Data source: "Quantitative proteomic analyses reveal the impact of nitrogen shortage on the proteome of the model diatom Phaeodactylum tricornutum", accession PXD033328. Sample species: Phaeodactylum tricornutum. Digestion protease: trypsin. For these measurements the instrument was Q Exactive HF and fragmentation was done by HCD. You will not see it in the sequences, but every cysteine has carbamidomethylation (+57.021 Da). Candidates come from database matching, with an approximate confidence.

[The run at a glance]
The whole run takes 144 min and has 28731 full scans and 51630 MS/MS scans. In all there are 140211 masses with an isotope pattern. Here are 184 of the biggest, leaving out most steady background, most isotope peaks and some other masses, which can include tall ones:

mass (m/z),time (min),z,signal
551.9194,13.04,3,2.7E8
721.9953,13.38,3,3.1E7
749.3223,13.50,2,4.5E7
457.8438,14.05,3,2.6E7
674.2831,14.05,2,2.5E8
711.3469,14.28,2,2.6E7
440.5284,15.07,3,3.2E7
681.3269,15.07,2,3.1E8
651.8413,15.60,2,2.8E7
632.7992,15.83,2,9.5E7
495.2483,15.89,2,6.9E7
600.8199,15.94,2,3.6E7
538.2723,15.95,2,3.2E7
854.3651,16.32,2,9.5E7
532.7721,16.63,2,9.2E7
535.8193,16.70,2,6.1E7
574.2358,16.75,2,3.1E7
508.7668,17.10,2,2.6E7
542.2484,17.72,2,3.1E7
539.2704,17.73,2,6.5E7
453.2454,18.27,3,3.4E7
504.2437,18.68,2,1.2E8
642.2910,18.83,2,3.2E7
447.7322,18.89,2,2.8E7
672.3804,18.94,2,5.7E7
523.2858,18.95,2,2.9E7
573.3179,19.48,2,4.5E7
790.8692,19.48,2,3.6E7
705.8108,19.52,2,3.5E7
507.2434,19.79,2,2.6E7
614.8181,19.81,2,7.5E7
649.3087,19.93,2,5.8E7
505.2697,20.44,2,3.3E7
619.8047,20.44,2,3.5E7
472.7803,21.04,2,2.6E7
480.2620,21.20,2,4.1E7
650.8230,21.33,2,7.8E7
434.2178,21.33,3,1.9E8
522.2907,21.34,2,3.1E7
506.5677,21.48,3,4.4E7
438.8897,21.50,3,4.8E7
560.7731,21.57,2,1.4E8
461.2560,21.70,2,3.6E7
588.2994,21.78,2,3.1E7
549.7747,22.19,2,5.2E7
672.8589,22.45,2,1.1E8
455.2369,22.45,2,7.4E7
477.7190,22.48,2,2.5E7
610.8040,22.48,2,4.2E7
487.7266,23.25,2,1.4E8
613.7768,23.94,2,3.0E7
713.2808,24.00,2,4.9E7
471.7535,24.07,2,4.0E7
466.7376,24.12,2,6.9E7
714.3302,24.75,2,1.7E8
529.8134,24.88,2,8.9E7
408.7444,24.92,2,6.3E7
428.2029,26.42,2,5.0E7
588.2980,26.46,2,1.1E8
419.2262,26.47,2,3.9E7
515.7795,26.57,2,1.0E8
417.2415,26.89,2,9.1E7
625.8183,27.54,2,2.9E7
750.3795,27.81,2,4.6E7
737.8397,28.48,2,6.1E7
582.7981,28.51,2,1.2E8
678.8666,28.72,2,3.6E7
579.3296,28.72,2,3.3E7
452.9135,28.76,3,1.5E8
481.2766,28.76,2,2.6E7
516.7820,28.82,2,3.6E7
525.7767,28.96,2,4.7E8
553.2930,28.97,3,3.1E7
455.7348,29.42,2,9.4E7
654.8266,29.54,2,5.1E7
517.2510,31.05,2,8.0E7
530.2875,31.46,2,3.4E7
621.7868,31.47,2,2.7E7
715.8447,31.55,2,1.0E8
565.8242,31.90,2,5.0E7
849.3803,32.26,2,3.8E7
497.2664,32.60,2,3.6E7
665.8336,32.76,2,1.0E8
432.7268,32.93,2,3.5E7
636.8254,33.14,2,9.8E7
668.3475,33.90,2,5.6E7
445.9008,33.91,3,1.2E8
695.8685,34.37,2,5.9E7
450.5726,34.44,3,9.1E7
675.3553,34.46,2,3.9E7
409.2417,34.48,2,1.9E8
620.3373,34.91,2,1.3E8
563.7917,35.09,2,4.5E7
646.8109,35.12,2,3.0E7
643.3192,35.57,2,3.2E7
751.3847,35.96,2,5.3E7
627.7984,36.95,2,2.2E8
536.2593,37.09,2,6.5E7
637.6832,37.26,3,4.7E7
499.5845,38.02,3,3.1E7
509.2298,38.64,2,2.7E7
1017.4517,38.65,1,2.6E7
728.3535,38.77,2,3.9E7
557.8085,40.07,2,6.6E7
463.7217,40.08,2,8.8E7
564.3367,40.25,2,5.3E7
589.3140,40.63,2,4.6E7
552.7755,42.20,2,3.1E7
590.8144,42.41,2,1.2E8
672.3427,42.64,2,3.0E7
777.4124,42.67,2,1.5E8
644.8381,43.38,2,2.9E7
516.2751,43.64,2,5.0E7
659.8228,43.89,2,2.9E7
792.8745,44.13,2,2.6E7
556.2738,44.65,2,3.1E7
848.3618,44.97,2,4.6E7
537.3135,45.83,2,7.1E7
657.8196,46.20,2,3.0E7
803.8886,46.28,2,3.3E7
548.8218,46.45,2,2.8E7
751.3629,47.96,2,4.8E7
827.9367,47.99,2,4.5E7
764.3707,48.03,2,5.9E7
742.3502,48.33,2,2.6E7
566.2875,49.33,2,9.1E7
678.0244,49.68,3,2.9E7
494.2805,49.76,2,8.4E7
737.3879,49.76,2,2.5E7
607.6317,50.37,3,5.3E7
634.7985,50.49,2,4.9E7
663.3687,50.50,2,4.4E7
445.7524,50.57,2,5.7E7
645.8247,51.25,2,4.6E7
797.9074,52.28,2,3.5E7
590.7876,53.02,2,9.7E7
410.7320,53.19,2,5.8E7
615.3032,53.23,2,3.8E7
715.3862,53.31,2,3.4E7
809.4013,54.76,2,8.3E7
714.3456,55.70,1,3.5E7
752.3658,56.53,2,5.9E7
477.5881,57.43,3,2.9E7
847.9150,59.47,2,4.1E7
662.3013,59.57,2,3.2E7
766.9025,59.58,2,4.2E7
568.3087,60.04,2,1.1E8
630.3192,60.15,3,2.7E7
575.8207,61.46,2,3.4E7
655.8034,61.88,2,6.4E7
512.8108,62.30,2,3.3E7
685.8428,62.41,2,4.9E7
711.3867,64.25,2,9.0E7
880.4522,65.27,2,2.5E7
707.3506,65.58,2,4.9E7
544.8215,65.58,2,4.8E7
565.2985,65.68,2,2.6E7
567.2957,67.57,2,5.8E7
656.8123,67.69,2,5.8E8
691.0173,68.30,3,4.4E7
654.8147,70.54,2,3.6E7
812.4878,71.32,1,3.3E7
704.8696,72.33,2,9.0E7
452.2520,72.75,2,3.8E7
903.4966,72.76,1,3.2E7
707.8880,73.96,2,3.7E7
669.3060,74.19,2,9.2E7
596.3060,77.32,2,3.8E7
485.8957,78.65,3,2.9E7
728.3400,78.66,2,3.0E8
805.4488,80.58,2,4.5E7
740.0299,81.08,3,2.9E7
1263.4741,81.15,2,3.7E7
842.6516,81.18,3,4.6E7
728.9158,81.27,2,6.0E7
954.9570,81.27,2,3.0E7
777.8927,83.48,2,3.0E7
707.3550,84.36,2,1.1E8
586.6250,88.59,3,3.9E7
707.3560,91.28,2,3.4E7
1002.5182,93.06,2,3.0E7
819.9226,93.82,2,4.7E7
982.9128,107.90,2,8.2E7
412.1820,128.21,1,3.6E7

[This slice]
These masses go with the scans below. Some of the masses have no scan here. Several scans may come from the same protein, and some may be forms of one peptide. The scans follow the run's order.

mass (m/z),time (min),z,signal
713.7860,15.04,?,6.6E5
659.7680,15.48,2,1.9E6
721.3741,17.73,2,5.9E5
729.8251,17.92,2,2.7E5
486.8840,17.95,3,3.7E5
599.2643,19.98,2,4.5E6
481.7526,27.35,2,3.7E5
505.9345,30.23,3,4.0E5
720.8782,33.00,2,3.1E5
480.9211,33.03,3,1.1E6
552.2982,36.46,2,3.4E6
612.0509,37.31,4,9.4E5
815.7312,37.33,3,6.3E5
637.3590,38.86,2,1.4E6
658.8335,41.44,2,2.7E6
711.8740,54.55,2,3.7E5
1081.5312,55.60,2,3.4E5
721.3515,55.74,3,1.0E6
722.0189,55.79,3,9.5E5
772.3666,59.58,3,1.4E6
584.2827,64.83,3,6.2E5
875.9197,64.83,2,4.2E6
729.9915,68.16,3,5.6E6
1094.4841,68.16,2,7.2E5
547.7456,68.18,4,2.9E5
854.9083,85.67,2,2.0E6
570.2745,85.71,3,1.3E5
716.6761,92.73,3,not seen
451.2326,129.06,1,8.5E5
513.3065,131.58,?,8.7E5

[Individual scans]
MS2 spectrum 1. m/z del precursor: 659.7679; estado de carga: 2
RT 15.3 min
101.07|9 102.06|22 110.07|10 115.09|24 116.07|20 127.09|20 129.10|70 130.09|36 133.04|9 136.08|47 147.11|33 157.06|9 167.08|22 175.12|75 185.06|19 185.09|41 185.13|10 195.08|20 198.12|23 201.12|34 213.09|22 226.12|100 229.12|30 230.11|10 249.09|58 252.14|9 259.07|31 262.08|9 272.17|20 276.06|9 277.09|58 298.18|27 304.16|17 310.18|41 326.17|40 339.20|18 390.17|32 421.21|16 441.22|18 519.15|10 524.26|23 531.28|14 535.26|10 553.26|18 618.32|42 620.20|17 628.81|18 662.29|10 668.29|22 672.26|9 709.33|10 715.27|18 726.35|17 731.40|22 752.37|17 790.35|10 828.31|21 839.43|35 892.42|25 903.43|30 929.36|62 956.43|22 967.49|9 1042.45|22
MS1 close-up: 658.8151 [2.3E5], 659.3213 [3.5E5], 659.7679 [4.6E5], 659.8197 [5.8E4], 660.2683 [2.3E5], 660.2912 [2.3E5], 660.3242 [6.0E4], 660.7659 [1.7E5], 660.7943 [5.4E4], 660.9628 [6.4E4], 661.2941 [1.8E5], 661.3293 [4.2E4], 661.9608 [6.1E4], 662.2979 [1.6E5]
Fragment matches: y1 = 147.11 | y2 = 310.18 | y4 = 553.26 | y5 = 668.29 | y6 = 828.31 | y7 = 929.36 | y8 = 1042.45 | b2 = 277.09 | b3 = 390.17 | y1-H2O = 129.10 | y1-NH3 = 130.09 | y3-H2O = 421.21 | y4-H2O = 535.26 | b2-CH4SO = 213.09 | b2-H2O = 259.07 | b3-CH4SO = 326.17 | a2 = 249.09 | CDNE internal = 519.15 | immonium E = 102.06 | immonium C(cam) = 133.04 | immonium Y = 136.08
Hits:
1. M[+15.9949]EITCDNEYK: 99%
Protein: Pyruvate dehydrogenase E1 component subunit alpha (PDHA1, B7GAB0)

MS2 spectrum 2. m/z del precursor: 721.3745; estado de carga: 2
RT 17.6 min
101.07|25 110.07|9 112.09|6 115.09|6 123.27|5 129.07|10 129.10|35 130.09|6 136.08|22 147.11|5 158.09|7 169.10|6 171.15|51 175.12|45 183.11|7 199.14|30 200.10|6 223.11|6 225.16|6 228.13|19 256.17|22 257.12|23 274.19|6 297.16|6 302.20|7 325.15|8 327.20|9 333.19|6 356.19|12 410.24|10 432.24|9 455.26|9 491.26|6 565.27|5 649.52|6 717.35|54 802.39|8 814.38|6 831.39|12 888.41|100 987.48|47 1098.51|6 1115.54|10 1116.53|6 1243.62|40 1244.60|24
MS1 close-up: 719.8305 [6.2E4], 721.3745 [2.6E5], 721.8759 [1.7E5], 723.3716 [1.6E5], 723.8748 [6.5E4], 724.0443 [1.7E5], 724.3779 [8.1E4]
Fragment matches: y1 = 175.12 | y3 = 333.19 | y5 = 491.26 | y7 = 717.35 | y8 = 831.39 | y9 = 888.41 | y10 = 987.48 | y11 = 1115.54 | y13 = 1243.62 | b2 = 199.14 | b3 = 256.17 | b4 = 327.20 | b5 = 455.26 | y1-NH3 = 158.09 | y8-NH3 = 814.38 | y11-NH3 = 1098.51 | a2 = 171.15 | GA internal = 129.07 | AQ internal = 200.10 | QV internal = 228.13 | GAQ internal = 257.12 | VGAQ internal = 356.19 | immonium Q = 101.07 | immonium R-NH3 = 112.09
Hits:
1. VVGAQVGNPEASASR: 99%
Protein: Uncharacterized protein (PTTT1_LOCUS1485, A0A8J9S1F9)

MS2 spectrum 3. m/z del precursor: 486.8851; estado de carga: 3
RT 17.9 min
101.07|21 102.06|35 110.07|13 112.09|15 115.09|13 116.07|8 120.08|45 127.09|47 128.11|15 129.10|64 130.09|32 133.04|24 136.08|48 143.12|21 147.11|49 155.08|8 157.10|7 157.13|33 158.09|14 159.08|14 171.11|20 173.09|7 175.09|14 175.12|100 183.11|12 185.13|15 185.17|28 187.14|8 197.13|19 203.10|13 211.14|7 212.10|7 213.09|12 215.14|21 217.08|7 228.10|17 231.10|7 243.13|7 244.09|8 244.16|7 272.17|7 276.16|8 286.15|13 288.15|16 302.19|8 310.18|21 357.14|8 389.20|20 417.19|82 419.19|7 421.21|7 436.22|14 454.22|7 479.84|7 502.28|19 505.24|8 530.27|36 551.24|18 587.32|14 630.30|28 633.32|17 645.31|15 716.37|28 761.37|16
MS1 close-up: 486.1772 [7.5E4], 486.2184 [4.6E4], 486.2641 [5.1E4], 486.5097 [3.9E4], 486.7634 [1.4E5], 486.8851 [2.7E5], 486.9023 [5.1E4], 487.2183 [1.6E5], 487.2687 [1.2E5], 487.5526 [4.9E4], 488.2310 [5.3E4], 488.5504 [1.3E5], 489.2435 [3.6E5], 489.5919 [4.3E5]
Relative to scan 1, this peptide measures about 140.11 Da heavier. The peaks in common include that scan's y1 and y2. Moved by the same mass: that scan's b2 to 417.19 (b3 here), b3 to 530.27 (b4 here).
Fragment matches: y1 = 147.11 | y2 = 310.18 | b2 = 288.15 | b3 = 417.19 | b4 = 530.27 | y1-H2O = 129.10 | y1-NH3 = 130.09 | y3-H2O = 421.21 | a3 = 389.20 | a4 = 502.28 | immonium E = 102.06 | immonium R-NH3 = 112.09 | immonium C(cam) = 133.04 | immonium Y = 136.08
Hits:
1. RMEITCDNEYK: 99%
Protein: Pyruvate dehydrogenase E1 component subunit alpha (PDHA1, B7GAB0)

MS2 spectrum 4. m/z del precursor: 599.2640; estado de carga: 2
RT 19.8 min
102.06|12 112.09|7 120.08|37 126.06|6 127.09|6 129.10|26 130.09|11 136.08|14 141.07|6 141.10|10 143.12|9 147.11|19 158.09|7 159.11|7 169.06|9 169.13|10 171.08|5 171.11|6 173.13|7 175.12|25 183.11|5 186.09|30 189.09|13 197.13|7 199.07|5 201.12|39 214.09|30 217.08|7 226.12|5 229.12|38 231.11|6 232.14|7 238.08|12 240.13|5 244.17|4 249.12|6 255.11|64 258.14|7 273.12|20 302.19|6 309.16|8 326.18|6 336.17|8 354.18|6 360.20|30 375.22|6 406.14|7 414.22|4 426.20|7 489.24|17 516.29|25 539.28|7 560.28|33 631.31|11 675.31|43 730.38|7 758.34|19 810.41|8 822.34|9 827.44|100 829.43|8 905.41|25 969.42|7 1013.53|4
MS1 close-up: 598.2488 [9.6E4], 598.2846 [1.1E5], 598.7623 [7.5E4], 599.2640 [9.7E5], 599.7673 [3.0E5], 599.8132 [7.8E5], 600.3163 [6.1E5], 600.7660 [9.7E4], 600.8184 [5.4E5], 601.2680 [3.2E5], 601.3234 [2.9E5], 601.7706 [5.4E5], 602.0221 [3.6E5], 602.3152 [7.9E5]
Fragment matches: y1 = 175.12 | y2 = 232.14 | y4 = 360.20 | y5 = 489.24 | y6 = 560.28 | y7 = 675.31 | y8 = 822.34 | y9 = 969.42 | b2 = 229.12 | y1-NH3 = 158.09 | y8-CH4SO = 758.34 | y9-CH4SO = 905.41 | a2 = 201.12 | immonium E = 102.06 | immonium R-NH3 = 112.09 | immonium F = 120.08
Hits:
1. VEFM[+15.9949]DAEGAGR: 99%
Protein: 40S ribosomal protein S28 (PTTT1_LOCUS34572, A0A8J9X957)
Probable co-eluting peptide: ANSVPVDNINR, 2+, precursor 599.81. Ions: b2 = 186.09 | b3 = 273.12 | y4 = 516.29 | y5 = 631.31 | y7 = 827.44 | y9 = 1013.53

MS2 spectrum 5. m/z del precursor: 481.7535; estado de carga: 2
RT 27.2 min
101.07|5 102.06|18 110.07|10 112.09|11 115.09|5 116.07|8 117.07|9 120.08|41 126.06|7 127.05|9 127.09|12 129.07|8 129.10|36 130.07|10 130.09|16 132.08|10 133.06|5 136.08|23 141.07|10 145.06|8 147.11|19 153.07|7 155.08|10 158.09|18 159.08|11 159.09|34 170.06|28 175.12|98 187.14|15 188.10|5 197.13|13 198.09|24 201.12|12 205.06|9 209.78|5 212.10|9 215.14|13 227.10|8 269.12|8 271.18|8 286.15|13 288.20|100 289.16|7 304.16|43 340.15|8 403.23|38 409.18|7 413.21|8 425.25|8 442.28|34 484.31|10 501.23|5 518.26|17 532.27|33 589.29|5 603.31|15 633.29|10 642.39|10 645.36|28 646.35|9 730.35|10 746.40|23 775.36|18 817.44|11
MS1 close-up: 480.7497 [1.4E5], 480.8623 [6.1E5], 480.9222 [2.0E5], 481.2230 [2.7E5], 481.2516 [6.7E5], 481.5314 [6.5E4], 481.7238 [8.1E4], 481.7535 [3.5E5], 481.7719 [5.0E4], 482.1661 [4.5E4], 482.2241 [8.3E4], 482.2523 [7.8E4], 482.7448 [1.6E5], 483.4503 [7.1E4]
Fragment matches: y1 = 175.12 | y2 = 288.20 | y3 = 403.23 | y4 = 532.27 | y5 = 645.36 | y6 = 746.40 | y7 = 817.44 | b2 = 145.06 | y1-NH3 = 158.09 | y2-NH3 = 271.18 | b2-H2O = 127.05 | b3-H2O = 198.09 | a2 = 117.07 | a3 = 188.10 | immonium E = 102.06 | immonium R-NH3 = 112.09
Hits:
1. GSATLEDLR picked at isotope +1: 90%

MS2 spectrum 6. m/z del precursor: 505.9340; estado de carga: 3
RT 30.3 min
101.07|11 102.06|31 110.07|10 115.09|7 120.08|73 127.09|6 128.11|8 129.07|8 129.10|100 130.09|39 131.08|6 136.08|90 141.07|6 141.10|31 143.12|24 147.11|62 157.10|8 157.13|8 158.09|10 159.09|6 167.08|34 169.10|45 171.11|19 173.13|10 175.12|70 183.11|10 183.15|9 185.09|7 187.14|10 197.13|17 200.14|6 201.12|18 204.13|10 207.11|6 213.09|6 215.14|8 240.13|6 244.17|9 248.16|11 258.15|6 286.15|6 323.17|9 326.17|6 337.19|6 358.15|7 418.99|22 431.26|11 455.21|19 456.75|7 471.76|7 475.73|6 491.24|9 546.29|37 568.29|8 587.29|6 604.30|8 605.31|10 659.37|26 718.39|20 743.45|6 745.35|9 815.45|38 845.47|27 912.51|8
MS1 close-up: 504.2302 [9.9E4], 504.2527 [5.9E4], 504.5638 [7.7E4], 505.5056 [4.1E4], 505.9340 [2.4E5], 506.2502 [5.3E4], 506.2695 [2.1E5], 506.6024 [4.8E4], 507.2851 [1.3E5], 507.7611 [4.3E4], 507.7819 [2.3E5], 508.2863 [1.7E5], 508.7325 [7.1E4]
Fragment matches: y1 = 147.11 | y2 = 248.16 | y5 = 605.31 | y6 = 718.39 | y7 = 815.45 | y8 = 912.51 | y8²⁺ = 456.75 | b2 = 200.14 | b6 = 604.30 | y1-H2O = 129.10 | y1-NH3 = 130.09 | b2-NH3 = 183.11 | immonium E = 102.06
Hits:
1. AKESTSPPLDELTK: 99%
Protein: Pyruvate dehydrogenase E1 component subunit alpha (PDHA1, B7GAB0)

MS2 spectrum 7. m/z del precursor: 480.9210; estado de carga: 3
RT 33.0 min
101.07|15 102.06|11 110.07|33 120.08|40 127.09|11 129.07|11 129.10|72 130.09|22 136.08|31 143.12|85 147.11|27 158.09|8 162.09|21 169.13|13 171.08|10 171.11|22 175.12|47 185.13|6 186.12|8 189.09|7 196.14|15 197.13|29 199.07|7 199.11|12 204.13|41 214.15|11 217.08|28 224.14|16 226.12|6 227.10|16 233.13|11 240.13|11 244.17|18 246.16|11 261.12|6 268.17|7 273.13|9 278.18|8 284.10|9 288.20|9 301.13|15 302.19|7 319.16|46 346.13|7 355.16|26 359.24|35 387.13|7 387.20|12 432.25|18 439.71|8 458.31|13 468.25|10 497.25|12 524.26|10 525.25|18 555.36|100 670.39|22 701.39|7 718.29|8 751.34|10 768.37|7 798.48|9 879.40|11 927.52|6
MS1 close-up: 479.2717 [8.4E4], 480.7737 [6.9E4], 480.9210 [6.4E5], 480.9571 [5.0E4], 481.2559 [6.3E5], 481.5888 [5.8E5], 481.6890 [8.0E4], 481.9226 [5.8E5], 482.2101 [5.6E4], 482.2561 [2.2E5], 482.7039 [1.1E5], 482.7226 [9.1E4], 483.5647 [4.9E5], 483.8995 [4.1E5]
Fragment matches: y1 = 147.11 | y2 = 204.13 | y3 = 319.16 | y4 = 432.25 | b6 = 768.37 | y1-H2O = 129.10 | y1-NH3 = 130.09 | y2-H2O = 186.12 | b2-H2O = 224.14 | b3-H2O = 387.20 | b4-H2O = 524.26 | b4-NH3 = 525.25 | b6-NH3 = 751.34 | b7-NH3 = 879.40 | b7-H2O²⁺ = 439.71 | a1 = 101.07 | a2 = 214.15 | PEQ internal = 355.16 | PEQI internal = 468.25 | immonium E = 102.06 | immonium H = 110.07 | immonium Y = 136.08
Hits:
1. QLYHPEQIIN[+0.9840]GK: 90%
Protein: Tubulin alpha chain (PHATRDRAFT_54534, B7G0C3)

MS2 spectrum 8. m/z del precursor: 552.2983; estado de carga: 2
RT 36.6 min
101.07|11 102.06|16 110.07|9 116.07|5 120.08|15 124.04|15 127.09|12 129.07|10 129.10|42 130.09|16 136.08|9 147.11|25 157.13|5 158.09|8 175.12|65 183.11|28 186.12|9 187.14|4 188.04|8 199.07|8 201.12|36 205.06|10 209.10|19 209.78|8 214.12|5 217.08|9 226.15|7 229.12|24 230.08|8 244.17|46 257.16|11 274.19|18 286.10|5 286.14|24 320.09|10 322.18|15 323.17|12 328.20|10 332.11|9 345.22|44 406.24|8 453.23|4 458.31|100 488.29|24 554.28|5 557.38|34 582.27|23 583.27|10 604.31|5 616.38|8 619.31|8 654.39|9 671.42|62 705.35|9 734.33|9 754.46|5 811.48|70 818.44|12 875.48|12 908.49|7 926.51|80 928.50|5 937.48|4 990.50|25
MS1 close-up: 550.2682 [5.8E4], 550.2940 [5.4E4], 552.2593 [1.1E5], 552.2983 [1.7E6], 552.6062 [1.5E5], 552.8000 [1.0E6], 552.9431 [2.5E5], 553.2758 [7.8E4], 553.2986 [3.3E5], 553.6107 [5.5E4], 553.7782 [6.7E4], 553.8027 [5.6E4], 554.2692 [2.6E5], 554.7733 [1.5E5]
Fragment matches: y1 = 175.12 | y2 = 274.19 | y3 = 345.22 | y4 = 458.31 | y5 = 557.38 | y6 = 671.42 | y8 = 875.48 | y9 = 990.50 | b2 = 229.12 | b3 = 286.14 | y1-NH3 = 158.09 | y2-NH3 = 257.16 | y3-NH3 = 328.20 | y6-NH3 = 654.39 | y7-CH4SO = 754.46 | y8-CH4SO = 811.48 | y9-CH4SO = 926.51 | a2 = 201.12 | NV-CO internal = 186.12 | GM[+15.9949] internal = 205.06 | NV internal = 214.12 | DGM[+15.9949] internal = 320.09
Hits:
1. IDGM[+15.9949]NVLAVR: 99%
Protein: Pyruvate dehydrogenase E1 component subunit alpha (PDHA1, B7GAB0)

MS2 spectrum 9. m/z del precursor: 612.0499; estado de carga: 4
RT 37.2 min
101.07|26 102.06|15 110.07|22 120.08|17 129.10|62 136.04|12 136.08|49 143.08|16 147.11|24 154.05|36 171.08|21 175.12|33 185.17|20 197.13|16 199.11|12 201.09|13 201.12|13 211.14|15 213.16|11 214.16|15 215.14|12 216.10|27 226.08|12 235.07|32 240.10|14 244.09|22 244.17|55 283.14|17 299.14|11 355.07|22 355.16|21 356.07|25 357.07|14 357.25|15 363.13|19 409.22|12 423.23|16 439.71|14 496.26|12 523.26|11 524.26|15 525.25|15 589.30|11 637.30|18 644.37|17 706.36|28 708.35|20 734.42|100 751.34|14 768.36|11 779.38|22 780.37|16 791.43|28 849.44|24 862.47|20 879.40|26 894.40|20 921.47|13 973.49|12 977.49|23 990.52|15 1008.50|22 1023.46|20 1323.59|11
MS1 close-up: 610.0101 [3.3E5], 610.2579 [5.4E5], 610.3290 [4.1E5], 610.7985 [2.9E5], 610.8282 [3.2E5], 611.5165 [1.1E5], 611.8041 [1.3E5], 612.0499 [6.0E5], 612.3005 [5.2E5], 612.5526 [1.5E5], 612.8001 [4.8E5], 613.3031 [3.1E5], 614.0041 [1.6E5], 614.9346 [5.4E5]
Fragment matches: y1 = 175.12 | y3 = 409.22 | y4 = 523.26 | y5 = 637.30 | y6 = 708.35 | y7 = 779.38 | y8 = 894.40 | y9 = 1023.46 | y12 = 1323.59 | b6 = 768.36 | b4-H2O = 524.26 | b4-NH3 = 525.25 | b6-NH3 = 751.34 | b7-NH3 = 879.40 | b7-H2O²⁺ = 439.71 | b8-H2O²⁺ = 496.26 | a1 = 101.07 | a2 = 214.16 | PEQ internal = 355.16 | immonium E = 102.06 | immonium H = 110.07 | immonium Y = 136.08
Hits:
1. QLYHPEQIIN[+0.9840]GKEDAANNYAR: 85%
Protein: Tubulin alpha chain (PHATRDRAFT_54534, B7G0C3)

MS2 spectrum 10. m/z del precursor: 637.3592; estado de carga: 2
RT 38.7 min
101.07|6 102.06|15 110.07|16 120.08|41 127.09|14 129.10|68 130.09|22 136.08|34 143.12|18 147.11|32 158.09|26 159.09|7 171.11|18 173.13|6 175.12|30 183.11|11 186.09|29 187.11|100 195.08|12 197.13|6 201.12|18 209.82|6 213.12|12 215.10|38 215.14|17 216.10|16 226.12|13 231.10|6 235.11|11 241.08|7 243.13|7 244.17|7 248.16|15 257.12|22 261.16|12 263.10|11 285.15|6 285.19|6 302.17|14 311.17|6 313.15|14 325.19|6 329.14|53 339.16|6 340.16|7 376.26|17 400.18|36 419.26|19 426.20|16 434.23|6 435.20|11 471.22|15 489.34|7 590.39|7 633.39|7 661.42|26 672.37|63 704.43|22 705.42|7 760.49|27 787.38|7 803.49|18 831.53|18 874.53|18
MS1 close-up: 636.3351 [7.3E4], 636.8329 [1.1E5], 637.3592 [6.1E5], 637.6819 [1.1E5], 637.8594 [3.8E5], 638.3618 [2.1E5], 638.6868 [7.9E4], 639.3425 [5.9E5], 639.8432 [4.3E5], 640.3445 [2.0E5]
Fragment matches: y1 = 147.11 | y2 = 248.16 | y3 = 419.26 | y5 = 633.39 | y6 = 704.43 | y7 = 803.49 | y8 = 874.53 | b2 = 215.10 | b3 = 329.14 | b4 = 400.18 | b5 = 471.22 | y1-H2O = 129.10 | y1-NH3 = 130.09 | a2 = 187.11 | NAA internal = 257.12 | VNA internal = 285.15
Hits:
1. DVNAAVATIK[+43.0058]TK: 70%
Protein: Tubulin alpha chain (PHATRDRAFT_54534, B7G0C3), if the peptide is right

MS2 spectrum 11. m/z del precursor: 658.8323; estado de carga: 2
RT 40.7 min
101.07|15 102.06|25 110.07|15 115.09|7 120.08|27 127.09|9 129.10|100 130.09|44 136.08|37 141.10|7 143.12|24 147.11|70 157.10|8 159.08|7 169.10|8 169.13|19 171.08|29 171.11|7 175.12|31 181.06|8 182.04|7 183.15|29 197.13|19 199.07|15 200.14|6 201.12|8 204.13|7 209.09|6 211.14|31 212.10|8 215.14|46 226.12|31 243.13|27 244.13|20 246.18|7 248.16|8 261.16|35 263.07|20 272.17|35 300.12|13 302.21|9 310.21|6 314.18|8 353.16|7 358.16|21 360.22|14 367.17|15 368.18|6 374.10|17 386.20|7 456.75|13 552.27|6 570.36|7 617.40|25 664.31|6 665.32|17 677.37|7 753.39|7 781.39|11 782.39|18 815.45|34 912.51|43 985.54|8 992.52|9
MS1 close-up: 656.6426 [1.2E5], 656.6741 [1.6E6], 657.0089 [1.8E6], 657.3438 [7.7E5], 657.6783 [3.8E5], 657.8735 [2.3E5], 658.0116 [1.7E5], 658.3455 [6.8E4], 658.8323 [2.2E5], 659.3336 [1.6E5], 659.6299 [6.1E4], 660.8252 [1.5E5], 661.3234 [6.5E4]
Against scan 6, the neutral mass is about 199.13 Da lighter. Recurring here: scan 6's y1, y2, y7, y8 and y8²⁺.
Fragment matches: y1 = 147.11 | y2 = 248.16 | y7 = 815.45 | y8 = 912.51 | y8²⁺ = 456.75 | y1-H2O = 129.10 | y1-NH3 = 130.09 | b2-H2O = 199.07 | b3-H2O = 300.12 | a1 = 102.06 | LDE internal = 358.16 | PPLDE internal = 552.27
Hits:
1. ESTSPPLDELTK: 90%
Protein: Pyruvate dehydrogenase E1 component subunit alpha (PDHA1, B7GAB0)

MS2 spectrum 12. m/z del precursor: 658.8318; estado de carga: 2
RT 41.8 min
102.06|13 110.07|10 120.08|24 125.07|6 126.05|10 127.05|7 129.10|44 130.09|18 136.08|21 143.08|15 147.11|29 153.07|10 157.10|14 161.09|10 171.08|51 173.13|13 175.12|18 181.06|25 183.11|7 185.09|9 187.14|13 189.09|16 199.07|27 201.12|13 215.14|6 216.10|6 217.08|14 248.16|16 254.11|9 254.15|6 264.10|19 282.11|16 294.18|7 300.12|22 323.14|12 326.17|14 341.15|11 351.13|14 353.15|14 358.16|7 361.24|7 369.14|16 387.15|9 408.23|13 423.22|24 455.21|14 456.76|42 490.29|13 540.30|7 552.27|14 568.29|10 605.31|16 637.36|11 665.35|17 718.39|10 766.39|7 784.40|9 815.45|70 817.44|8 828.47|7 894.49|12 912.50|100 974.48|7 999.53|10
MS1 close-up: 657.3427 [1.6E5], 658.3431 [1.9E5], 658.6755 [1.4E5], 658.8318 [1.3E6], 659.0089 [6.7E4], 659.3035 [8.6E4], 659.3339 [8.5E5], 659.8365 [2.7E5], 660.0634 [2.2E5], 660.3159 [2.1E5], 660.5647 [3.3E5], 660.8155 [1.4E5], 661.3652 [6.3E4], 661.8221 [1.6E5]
The same precursor as scan 11. Shared peaks include scan 11's y1, y2, y7, y8 and y8²⁺.
Fragment matches: y1 = 147.11 | y2 = 248.16 | y3 = 361.24 | y4 = 490.29 | y5 = 605.31 | y6 = 718.39 | y7 = 815.45 | y7²⁺ = 408.23 | y8 = 912.50 | y8²⁺ = 456.76 | y9 = 999.53 | b2 = 217.08 | y1-H2O = 129.10 | y1-NH3 = 130.09 | y8-H2O = 894.49 | b2-H2O = 199.07 | b3-H2O = 300.12 | b4-H2O = 387.15 | a1 = 102.06 | a2 = 189.09 | SP-CO internal = 157.10 | SP internal = 185.09 | LT-CO internal = 187.14 | LT internal = 215.14 | PLD internal = 326.17 | LDE internal = 358.16 | PPLD internal = 423.22 | PLDE internal = 455.21 | PLDEL internal = 568.29 | PPLDEL internal = 665.35
Hits:
1. ESTSPPLDELTK: 99%
Protein: Pyruvate dehydrogenase E1 component subunit alpha (PDHA1, B7GAB0)

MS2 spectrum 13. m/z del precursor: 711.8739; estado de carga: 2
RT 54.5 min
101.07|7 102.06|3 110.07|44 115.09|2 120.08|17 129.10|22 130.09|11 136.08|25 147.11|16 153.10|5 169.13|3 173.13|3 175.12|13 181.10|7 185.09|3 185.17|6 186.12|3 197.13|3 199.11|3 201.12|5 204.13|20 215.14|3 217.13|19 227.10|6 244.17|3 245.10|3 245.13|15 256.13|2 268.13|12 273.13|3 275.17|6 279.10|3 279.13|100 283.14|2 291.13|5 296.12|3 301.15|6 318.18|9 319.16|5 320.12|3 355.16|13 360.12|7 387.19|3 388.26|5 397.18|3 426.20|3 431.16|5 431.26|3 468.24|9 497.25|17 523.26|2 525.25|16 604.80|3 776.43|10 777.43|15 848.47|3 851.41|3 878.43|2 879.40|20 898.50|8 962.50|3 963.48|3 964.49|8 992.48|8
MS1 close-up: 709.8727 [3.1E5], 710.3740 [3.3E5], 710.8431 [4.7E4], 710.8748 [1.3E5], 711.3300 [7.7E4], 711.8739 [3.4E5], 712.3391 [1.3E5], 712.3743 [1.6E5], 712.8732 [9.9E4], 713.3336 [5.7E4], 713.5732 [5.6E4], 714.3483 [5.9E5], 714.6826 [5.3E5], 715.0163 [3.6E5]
Fragment matches: y1 = 147.11 | y2 = 204.13 | y3 = 318.18 | y4 = 431.26 | y8 = 898.50 | b4 = 525.25 | b7 = 879.40 | b8 = 992.48 | y1-H2O = 129.10 | y1-NH3 = 130.09 | y2-H2O = 186.12 | y3-NH3 = 301.15 | a2 = 197.13 | a4 = 497.25 | a7 = 851.41 | a8 = 964.49 | PEQ internal = 355.16 | PEQI internal = 468.24 | immonium Q = 101.07 | immonium E = 102.06 | immonium H = 110.07 | immonium Y = 136.08
Hits:
1. [-17.0265]-QLYHPEQIINGK: 99%
Protein: Tubulin alpha chain (PHATRDRAFT_54534, B7G0C3)

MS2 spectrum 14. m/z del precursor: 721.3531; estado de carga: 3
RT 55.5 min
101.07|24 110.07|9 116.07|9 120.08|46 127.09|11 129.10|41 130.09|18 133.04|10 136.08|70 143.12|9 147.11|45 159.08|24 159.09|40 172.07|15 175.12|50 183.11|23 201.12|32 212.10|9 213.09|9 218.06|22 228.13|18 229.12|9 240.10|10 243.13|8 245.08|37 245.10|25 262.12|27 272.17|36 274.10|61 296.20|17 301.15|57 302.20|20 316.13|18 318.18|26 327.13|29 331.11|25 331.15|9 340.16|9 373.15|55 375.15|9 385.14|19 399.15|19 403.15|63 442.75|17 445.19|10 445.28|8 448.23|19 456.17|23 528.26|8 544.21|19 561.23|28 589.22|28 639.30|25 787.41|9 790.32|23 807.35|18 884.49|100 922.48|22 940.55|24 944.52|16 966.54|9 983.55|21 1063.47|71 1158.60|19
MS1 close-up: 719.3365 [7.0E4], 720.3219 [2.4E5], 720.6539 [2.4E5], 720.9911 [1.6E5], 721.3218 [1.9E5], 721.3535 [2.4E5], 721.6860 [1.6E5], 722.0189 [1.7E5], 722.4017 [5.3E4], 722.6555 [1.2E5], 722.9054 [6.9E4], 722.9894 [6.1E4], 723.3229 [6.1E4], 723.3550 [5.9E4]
Fragment matches: y1 = 147.11 | y4 = 445.28 | y9 = 884.49 | y9²⁺ = 442.75 | y10 = 983.55 | b2 = 218.06 | b3 = 331.15 | b4 = 445.19 | b7 = 807.35 | y1-H2O = 129.10 | y1-NH3 = 130.09 | b7-NH3 = 790.32 | a1 = 133.04 | PGG internal = 212.10 | PGGD internal = 327.13 | PM[+15.9949]Q internal = 373.15 | immonium Q = 101.07 | immonium Y = 136.08
Hits:
1. CGINYQAPM[+15.9949]QVPGGDLAQVK: 90%
Protein: Tubulin alpha chain (PHATRDRAFT_54534, B7G0C3)

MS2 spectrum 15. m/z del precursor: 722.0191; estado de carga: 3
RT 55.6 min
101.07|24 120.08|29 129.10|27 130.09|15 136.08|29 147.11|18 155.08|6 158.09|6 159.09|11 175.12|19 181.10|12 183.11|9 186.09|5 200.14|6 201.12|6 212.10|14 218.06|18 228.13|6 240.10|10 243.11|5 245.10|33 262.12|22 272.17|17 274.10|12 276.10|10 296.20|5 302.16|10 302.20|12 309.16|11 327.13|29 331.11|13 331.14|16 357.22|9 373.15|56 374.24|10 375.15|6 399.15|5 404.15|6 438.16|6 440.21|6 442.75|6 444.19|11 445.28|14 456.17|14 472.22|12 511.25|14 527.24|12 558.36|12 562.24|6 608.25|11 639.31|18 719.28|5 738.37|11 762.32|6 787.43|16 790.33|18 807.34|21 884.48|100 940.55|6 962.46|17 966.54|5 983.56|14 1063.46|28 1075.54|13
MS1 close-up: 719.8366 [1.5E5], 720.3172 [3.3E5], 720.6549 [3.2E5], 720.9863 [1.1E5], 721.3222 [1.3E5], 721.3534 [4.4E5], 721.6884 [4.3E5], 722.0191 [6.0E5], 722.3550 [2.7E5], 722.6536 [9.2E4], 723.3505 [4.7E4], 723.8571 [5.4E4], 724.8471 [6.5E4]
Fragment matches: y1 = 147.11 | y3 = 374.24 | y4 = 445.28 | y5 = 558.36 | y8 = 787.43 | y9 = 884.48 | y9²⁺ = 442.75 | y10 = 983.56 | b2 = 218.06 | b3 = 331.14 | b5 = 608.25 | b7 = 807.34 | y1-H2O = 129.10 | y1-NH3 = 130.09 | y3-NH3 = 357.22 | y10-NH3 = 966.54 | b6-NH3 = 719.28 | b7-NH3 = 790.33 | PGG internal = 212.10 | PGGD internal = 327.13 | PM[+15.9949]Q internal = 373.15 | PGGDL internal = 440.21 | PM[+15.9949]QV internal = 472.22 | PGGDLA internal = 511.25 | immonium Q = 101.07 | immonium Y = 136.08
Hits:
1. CGINYQAPM[+15.9949]QVPGGDLAQVK picked at isotope +2: 99%
Protein: Tubulin alpha chain (PHATRDRAFT_54534, B7G0C3)

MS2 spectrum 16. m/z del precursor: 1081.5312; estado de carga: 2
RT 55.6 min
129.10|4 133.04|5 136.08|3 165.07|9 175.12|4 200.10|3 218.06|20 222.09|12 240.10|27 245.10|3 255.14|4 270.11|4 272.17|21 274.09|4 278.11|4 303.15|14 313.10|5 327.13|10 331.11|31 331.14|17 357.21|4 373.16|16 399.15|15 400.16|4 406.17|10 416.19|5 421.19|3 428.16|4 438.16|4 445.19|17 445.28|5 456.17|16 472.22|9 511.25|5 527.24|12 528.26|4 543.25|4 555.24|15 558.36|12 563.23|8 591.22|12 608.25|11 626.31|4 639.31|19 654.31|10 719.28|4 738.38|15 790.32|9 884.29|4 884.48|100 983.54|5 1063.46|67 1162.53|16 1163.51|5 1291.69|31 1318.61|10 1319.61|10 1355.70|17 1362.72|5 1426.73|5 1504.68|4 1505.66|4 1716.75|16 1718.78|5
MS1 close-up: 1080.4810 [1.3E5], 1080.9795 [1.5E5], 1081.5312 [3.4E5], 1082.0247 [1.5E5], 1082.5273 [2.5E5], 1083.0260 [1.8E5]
Same neutral mass as scan 14, in a different charge state and at about the same time. Shared peaks include that scan's b2, b3, b4, y4, y9 and y10.
Fragment matches: y4 = 445.28 | y5 = 558.36 | y9 = 884.48 | y10 = 983.54 | y13 = 1355.70 | y14 = 1426.73 | b2 = 218.06 | b3 = 331.14 | b4 = 445.19 | b5 = 608.25 | y1-H2O = 129.10 | y3-NH3 = 357.21 | y13-CH4SO = 1291.69 | b4-NH3 = 428.16 | b5-NH3 = 591.22 | b6-NH3 = 719.28 | b7-NH3 = 790.32 | a1 = 133.04 | a3 = 303.15 | PGGD internal = 327.13 | PM[+15.9949]Q internal = 373.16 | NYQ internal = 406.17 | PGGDLA internal = 511.25 | immonium Y = 136.08
Hits:
1. CGINYQAPM[+15.9949]QVPGGDLAQVK: 90%
Protein: Tubulin alpha chain (PHATRDRAFT_54534, B7G0C3)

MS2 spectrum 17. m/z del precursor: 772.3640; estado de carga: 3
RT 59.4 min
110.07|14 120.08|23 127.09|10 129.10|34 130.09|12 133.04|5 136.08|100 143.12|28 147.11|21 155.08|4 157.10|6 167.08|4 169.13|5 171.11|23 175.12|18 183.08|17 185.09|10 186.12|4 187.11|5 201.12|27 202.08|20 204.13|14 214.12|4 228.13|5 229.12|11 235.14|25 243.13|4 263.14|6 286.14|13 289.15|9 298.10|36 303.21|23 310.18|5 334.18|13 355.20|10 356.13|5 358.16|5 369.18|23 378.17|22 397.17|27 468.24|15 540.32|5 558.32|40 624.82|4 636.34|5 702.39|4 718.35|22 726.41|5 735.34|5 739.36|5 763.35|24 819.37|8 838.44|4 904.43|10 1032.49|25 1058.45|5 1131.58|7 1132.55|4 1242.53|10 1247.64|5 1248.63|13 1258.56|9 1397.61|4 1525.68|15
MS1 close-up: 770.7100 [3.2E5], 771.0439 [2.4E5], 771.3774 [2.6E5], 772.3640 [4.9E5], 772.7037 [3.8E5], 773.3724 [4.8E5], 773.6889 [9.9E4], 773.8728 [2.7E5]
Fragment matches: y1 = 147.11 | y2 = 310.18 | y4 = 468.24 | y6 = 739.36 | y7 = 838.44 | y10 = 1242.53 | y13 = 1525.68 | y13²⁺ = 763.35 | b2 = 171.11 | b3 = 334.18 | y1-H2O = 129.10 | y1-NH3 = 130.09 | y14-NH3²⁺ = 819.37 | a2 = 143.12 | YVD internal = 378.17 | immonium C(cam) = 133.04 | immonium Y = 136.08
Hits:
1. AVYVDLEPSVCDEVRN[+0.9840]GTYK: 90%
Protein: Tubulin alpha chain (PHATRDRAFT_54534, B7G0C3)

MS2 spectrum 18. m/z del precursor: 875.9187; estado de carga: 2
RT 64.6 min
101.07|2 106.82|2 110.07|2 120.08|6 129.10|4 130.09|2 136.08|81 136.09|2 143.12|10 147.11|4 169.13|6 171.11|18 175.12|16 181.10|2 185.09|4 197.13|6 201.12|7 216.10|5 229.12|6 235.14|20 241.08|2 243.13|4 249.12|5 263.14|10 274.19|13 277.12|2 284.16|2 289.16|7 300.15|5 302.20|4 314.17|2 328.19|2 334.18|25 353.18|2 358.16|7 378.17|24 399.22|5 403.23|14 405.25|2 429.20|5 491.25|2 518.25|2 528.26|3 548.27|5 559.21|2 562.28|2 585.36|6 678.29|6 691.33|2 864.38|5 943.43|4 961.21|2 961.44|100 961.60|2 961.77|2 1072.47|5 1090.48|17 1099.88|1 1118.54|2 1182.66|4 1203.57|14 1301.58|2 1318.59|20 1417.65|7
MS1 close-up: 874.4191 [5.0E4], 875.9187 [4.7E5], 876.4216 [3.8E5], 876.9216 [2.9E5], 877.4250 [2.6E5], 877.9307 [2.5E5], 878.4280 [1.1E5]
Against scan 17, the neutral mass is about 564.25 Da lighter. Shared peaks include scan 17's b2 and b3. Moved by the same mass: scan 17's y6 to 175.12 (y1 here), y7 to 274.19 (y2 here), y10 to 678.29 (y5 here), y13 to 961.44 (y8 here).
Fragment matches: y1 = 175.12 | y2 = 274.19 | y3 = 403.23 | y4 = 518.25 | y5 = 678.29 | y7 = 864.38 | y8 = 961.44 | y9 = 1090.48 | y10 = 1203.57 | y11 = 1318.59 | b2 = 171.11 | b3 = 334.18 | b5 = 548.27 | y8-H2O = 943.43 | y9-H2O = 1072.47 | y11-NH3 = 1301.58 | a2 = 143.12 | PS internal = 185.09 | DL-CO internal = 201.12 | DL internal = 229.12 | VY-CO internal = 235.14 | LE internal = 243.13 | VY internal = 263.14 | PSV internal = 284.16 | VDL internal = 328.19 | DLE internal = 358.16 | YVD internal = 378.17 | YVDL internal = 491.25 | PSVCD internal = 559.21 | immonium Y = 136.08
Hits:
1. AVYVDLEPSVCDEVR: 99%
Protein: Tubulin alpha chain (PHATRDRAFT_54534, B7G0C3)

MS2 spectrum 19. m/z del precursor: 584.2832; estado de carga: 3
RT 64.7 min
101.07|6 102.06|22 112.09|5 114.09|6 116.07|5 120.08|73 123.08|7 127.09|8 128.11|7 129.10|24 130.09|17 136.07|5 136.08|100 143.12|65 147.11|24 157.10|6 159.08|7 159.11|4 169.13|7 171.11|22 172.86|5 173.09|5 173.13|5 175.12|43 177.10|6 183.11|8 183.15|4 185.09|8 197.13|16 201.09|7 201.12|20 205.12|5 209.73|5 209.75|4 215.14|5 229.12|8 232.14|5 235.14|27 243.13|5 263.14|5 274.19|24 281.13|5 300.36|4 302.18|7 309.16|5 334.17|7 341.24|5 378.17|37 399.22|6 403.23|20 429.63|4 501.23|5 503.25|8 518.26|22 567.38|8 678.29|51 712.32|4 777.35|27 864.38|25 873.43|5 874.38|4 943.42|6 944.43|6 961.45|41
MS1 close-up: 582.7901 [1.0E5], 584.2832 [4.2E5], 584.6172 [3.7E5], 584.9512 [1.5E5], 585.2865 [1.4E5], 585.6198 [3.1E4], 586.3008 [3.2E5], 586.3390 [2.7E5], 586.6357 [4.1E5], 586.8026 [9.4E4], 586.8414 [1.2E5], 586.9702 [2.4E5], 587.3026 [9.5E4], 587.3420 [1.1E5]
Same neutral mass as scan 18, at another charge and at about the same time. Shared peaks include that scan's b3, y1, y2, y3, y4, y5, y7 and y8.
Fragment matches: y1 = 175.12 | y2 = 274.19 | y3 = 403.23 | y4 = 518.26 | y5 = 678.29 | y6 = 777.35 | y7 = 864.38 | y8 = 961.45 | b2 = 171.11 | b3 = 334.17 | y4-NH3 = 501.23 | y8-H2O = 943.42 | a2 = 143.12 | PS-CO internal = 157.10 | PS internal = 185.09 | DL-CO internal = 201.12 | LE-CO internal = 215.14 | DL internal = 229.12 | VY-CO internal = 235.14 | LE internal = 243.13 | VY internal = 263.14 | YVD internal = 378.17 | immonium E = 102.06 | immonium R-NH3 = 112.09 | immonium Y = 136.08 | y8-H2O 13C = 944.43
Hits:
1. AVYVDLEPSVCDEVR: 99%
Protein: Tubulin alpha chain (PHATRDRAFT_54534, B7G0C3)

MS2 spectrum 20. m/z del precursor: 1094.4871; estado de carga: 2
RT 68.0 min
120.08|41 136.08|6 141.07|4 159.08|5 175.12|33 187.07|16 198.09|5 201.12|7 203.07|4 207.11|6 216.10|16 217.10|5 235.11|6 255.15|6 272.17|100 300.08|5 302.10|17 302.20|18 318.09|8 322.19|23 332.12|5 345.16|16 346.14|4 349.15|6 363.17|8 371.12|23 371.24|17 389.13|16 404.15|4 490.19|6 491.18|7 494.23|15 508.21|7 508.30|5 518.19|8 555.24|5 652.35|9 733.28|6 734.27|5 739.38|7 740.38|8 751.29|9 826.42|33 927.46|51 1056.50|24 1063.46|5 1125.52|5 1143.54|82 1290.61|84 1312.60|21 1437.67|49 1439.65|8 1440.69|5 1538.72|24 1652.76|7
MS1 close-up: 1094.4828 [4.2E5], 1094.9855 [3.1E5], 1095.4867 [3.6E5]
Fragment matches: y1 = 175.12 | y2 = 272.17 | y3 = 371.24 | y4 = 508.30 | y6 = 652.35 | y7 = 739.38 | y8 = 826.42 | y9 = 927.46 | y10 = 1056.50 | y11 = 1143.54 | y12 = 1290.61 | y13 = 1437.67 | y14 = 1538.72 | y15 = 1652.76 | b2 = 187.07 | b3 = 302.10 | b4 = 389.13 | b7 = 751.29 | y2-NH3 = 255.15 | y11-H2O = 1125.52 | b4-H2O = 371.12 | b5-H2O = 518.19 | b7-H2O = 733.28 | a2 = 159.08 | NT-H2O internal = 198.09 | DS internal = 203.07 | SF-CO internal = 207.11 | NT internal = 216.10 | SF-H2O internal = 217.10 | SF internal = 235.11 | DDS-H2O internal = 300.08 | DDS internal = 318.09 | FNT-H2O internal = 345.16 | SFN internal = 349.15 | FNT internal = 363.17 | immonium F = 120.08
Hits:
1. ADDSFNTFFSETSSGSHVPR: 99%
Protein: Tubulin alpha chain (PHATRDRAFT_54534, B7G0C3)

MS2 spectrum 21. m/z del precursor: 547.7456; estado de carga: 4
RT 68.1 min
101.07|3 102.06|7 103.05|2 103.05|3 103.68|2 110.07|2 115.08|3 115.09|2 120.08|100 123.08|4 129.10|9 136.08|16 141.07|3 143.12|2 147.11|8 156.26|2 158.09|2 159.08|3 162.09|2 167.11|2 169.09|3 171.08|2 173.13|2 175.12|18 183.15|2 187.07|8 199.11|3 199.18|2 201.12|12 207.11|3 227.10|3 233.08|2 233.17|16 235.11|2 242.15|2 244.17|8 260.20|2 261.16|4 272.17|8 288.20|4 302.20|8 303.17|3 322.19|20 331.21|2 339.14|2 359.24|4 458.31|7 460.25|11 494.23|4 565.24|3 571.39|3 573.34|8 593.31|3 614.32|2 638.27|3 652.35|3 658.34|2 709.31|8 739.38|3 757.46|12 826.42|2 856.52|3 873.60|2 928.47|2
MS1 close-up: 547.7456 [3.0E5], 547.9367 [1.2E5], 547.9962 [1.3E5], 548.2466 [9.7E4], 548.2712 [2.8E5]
Same neutral mass as scan 20, at another charge and at about the same time. The peaks in common include that scan's b2, y1, y2, y6, y7 and y8.
Fragment matches: y1 = 175.12 | y2 = 272.17 | y6 = 652.35 | y7 = 739.38 | y8 = 826.42 | b2 = 187.07 | y1-NH3 = 158.09 | a2 = 159.08 | immonium E = 102.06 | immonium H = 110.07 | immonium F = 120.08
Hits:
1. ADDSFNTFFSETSSGSHVPR: 90%
Protein: Tubulin alpha chain (PHATRDRAFT_54534, B7G0C3)

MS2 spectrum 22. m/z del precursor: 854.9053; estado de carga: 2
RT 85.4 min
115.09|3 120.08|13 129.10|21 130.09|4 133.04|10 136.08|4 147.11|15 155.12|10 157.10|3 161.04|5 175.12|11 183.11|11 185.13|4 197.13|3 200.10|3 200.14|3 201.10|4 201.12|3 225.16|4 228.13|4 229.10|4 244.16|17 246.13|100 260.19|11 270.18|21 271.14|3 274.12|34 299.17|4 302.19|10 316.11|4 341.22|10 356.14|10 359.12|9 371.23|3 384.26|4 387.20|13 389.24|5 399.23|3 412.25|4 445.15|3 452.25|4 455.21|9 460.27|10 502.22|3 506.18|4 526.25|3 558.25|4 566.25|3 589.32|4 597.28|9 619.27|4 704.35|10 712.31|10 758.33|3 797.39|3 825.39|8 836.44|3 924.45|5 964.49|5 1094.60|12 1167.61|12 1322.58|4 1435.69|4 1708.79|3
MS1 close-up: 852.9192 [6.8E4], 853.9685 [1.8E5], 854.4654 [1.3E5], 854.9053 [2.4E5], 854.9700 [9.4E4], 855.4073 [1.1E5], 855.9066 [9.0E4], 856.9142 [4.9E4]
Fragment matches: y1 = 147.11 | y2 = 260.19 | y3 = 389.24 | y4 = 460.27 | y5 = 589.32 | y6 = 704.35 | y8 = 964.49 | y12 = 1435.69 | b2 = 274.12 | b3 = 387.20 | b4 = 502.22 | y1-H2O = 129.10 | y1-NH3 = 130.09 | y3-H2O = 371.23 | a1 = 133.04 | a2 = 246.13 | prec = 1708.79 | DEA internal = 316.11 | DNE internal = 359.12 | DEAE internal = 445.15 | DNEF internal = 506.18 | immonium F = 120.08
Hits:
1. CLLDNEFIDEAEIK: 99%
Protein: Pyruvate dehydrogenase E1 component subunit alpha (PDHA1, B7GAB0)

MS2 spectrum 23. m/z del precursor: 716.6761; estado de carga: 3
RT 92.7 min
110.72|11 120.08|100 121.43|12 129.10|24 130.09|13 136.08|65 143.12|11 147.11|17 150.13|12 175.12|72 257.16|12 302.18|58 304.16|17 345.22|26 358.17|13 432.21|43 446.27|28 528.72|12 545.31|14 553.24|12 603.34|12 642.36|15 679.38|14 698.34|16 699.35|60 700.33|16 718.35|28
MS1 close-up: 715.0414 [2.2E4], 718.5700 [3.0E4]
Fragment matches: -
Hits: no reliable match

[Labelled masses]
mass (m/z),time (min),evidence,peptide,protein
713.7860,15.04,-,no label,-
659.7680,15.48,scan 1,M[+15.9949]EITCDNEYK,PDHA1
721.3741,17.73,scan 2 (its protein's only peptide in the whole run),VVGAQVGNPEASASR,Uncharacterized protein (A0A8J9S1F9) (rests on one peptide)
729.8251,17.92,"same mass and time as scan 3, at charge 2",RMEITCDNEYK,PDHA1
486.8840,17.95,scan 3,RMEITCDNEYK,PDHA1
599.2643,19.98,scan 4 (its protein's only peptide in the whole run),VEFM[+15.9949]DAEGAGR,40S ribosomal protein S28 (A0A8J9X957) (rests on one peptide)
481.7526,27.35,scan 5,GSATLEDLR picked at isotope +1,-
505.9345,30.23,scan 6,AKESTSPPLDELTK,PDHA1
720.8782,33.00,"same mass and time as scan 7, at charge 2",QLYHPEQIIN[+0.9840]GK,Tubulin alpha chain (B7G0C3)
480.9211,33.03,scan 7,QLYHPEQIIN[+0.9840]GK,Tubulin alpha chain (B7G0C3)
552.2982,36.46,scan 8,IDGM[+15.9949]NVLAVR,PDHA1
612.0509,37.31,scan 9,QLYHPEQIIN[+0.9840]GKEDAANNYAR,Tubulin alpha chain (B7G0C3)
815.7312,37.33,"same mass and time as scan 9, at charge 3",QLYHPEQIIN[+0.9840]GKEDAANNYAR,Tubulin alpha chain (B7G0C3)
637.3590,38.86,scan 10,DVNAAVATIK[+43.0058]TK (uncertain),"Tubulin alpha chain (B7G0C3), if the peptide is right"
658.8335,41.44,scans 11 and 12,ESTSPPLDELTK,PDHA1
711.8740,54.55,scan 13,[-17.0265]-QLYHPEQIINGK,Tubulin alpha chain (B7G0C3)
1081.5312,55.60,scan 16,CGINYQAPM[+15.9949]QVPGGDLAQVK,Tubulin alpha chain (B7G0C3)
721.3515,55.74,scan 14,CGINYQAPM[+15.9949]QVPGGDLAQVK,Tubulin alpha chain (B7G0C3)
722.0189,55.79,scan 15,CGINYQAPM[+15.9949]QVPGGDLAQVK picked at isotope +2,Tubulin alpha chain (B7G0C3)
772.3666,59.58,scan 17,AVYVDLEPSVCDEVRN[+0.9840]GTYK,Tubulin alpha chain (B7G0C3)
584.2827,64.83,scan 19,AVYVDLEPSVCDEVR,Tubulin alpha chain (B7G0C3)
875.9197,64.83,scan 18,AVYVDLEPSVCDEVR,Tubulin alpha chain (B7G0C3)
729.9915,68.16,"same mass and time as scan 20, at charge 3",ADDSFNTFFSETSSGSHVPR,Tubulin alpha chain (B7G0C3)
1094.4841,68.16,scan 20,ADDSFNTFFSETSSGSHVPR,Tubulin alpha chain (B7G0C3)
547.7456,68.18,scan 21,ADDSFNTFFSETSSGSHVPR,Tubulin alpha chain (B7G0C3)
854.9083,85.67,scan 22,CLLDNEFIDEAEIK,PDHA1
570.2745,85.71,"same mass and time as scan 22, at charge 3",CLLDNEFIDEAEIK,PDHA1
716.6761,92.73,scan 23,no label,-
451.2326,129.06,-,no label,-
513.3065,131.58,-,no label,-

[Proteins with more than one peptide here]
- Scans 1, 3, 6, 8, 11, 12 and 22: 6 peptides of Pyruvate dehydrogenase E1 component subunit alpha (PDHA1, B7GAB0). These scans cover residues 79-89, 266-275, 335-348 and 365-378 of its 413 residues.
- Scans 7, 9, 13, 14, 15, 16, 17, 18, 19, 20 and 21: 6 peptides of Tubulin alpha chain (PHATRDRAFT_54534, B7G0C3). These scans cover residues 45-105 and 353-372 of its 451 residues. Scan 10 may belong here too.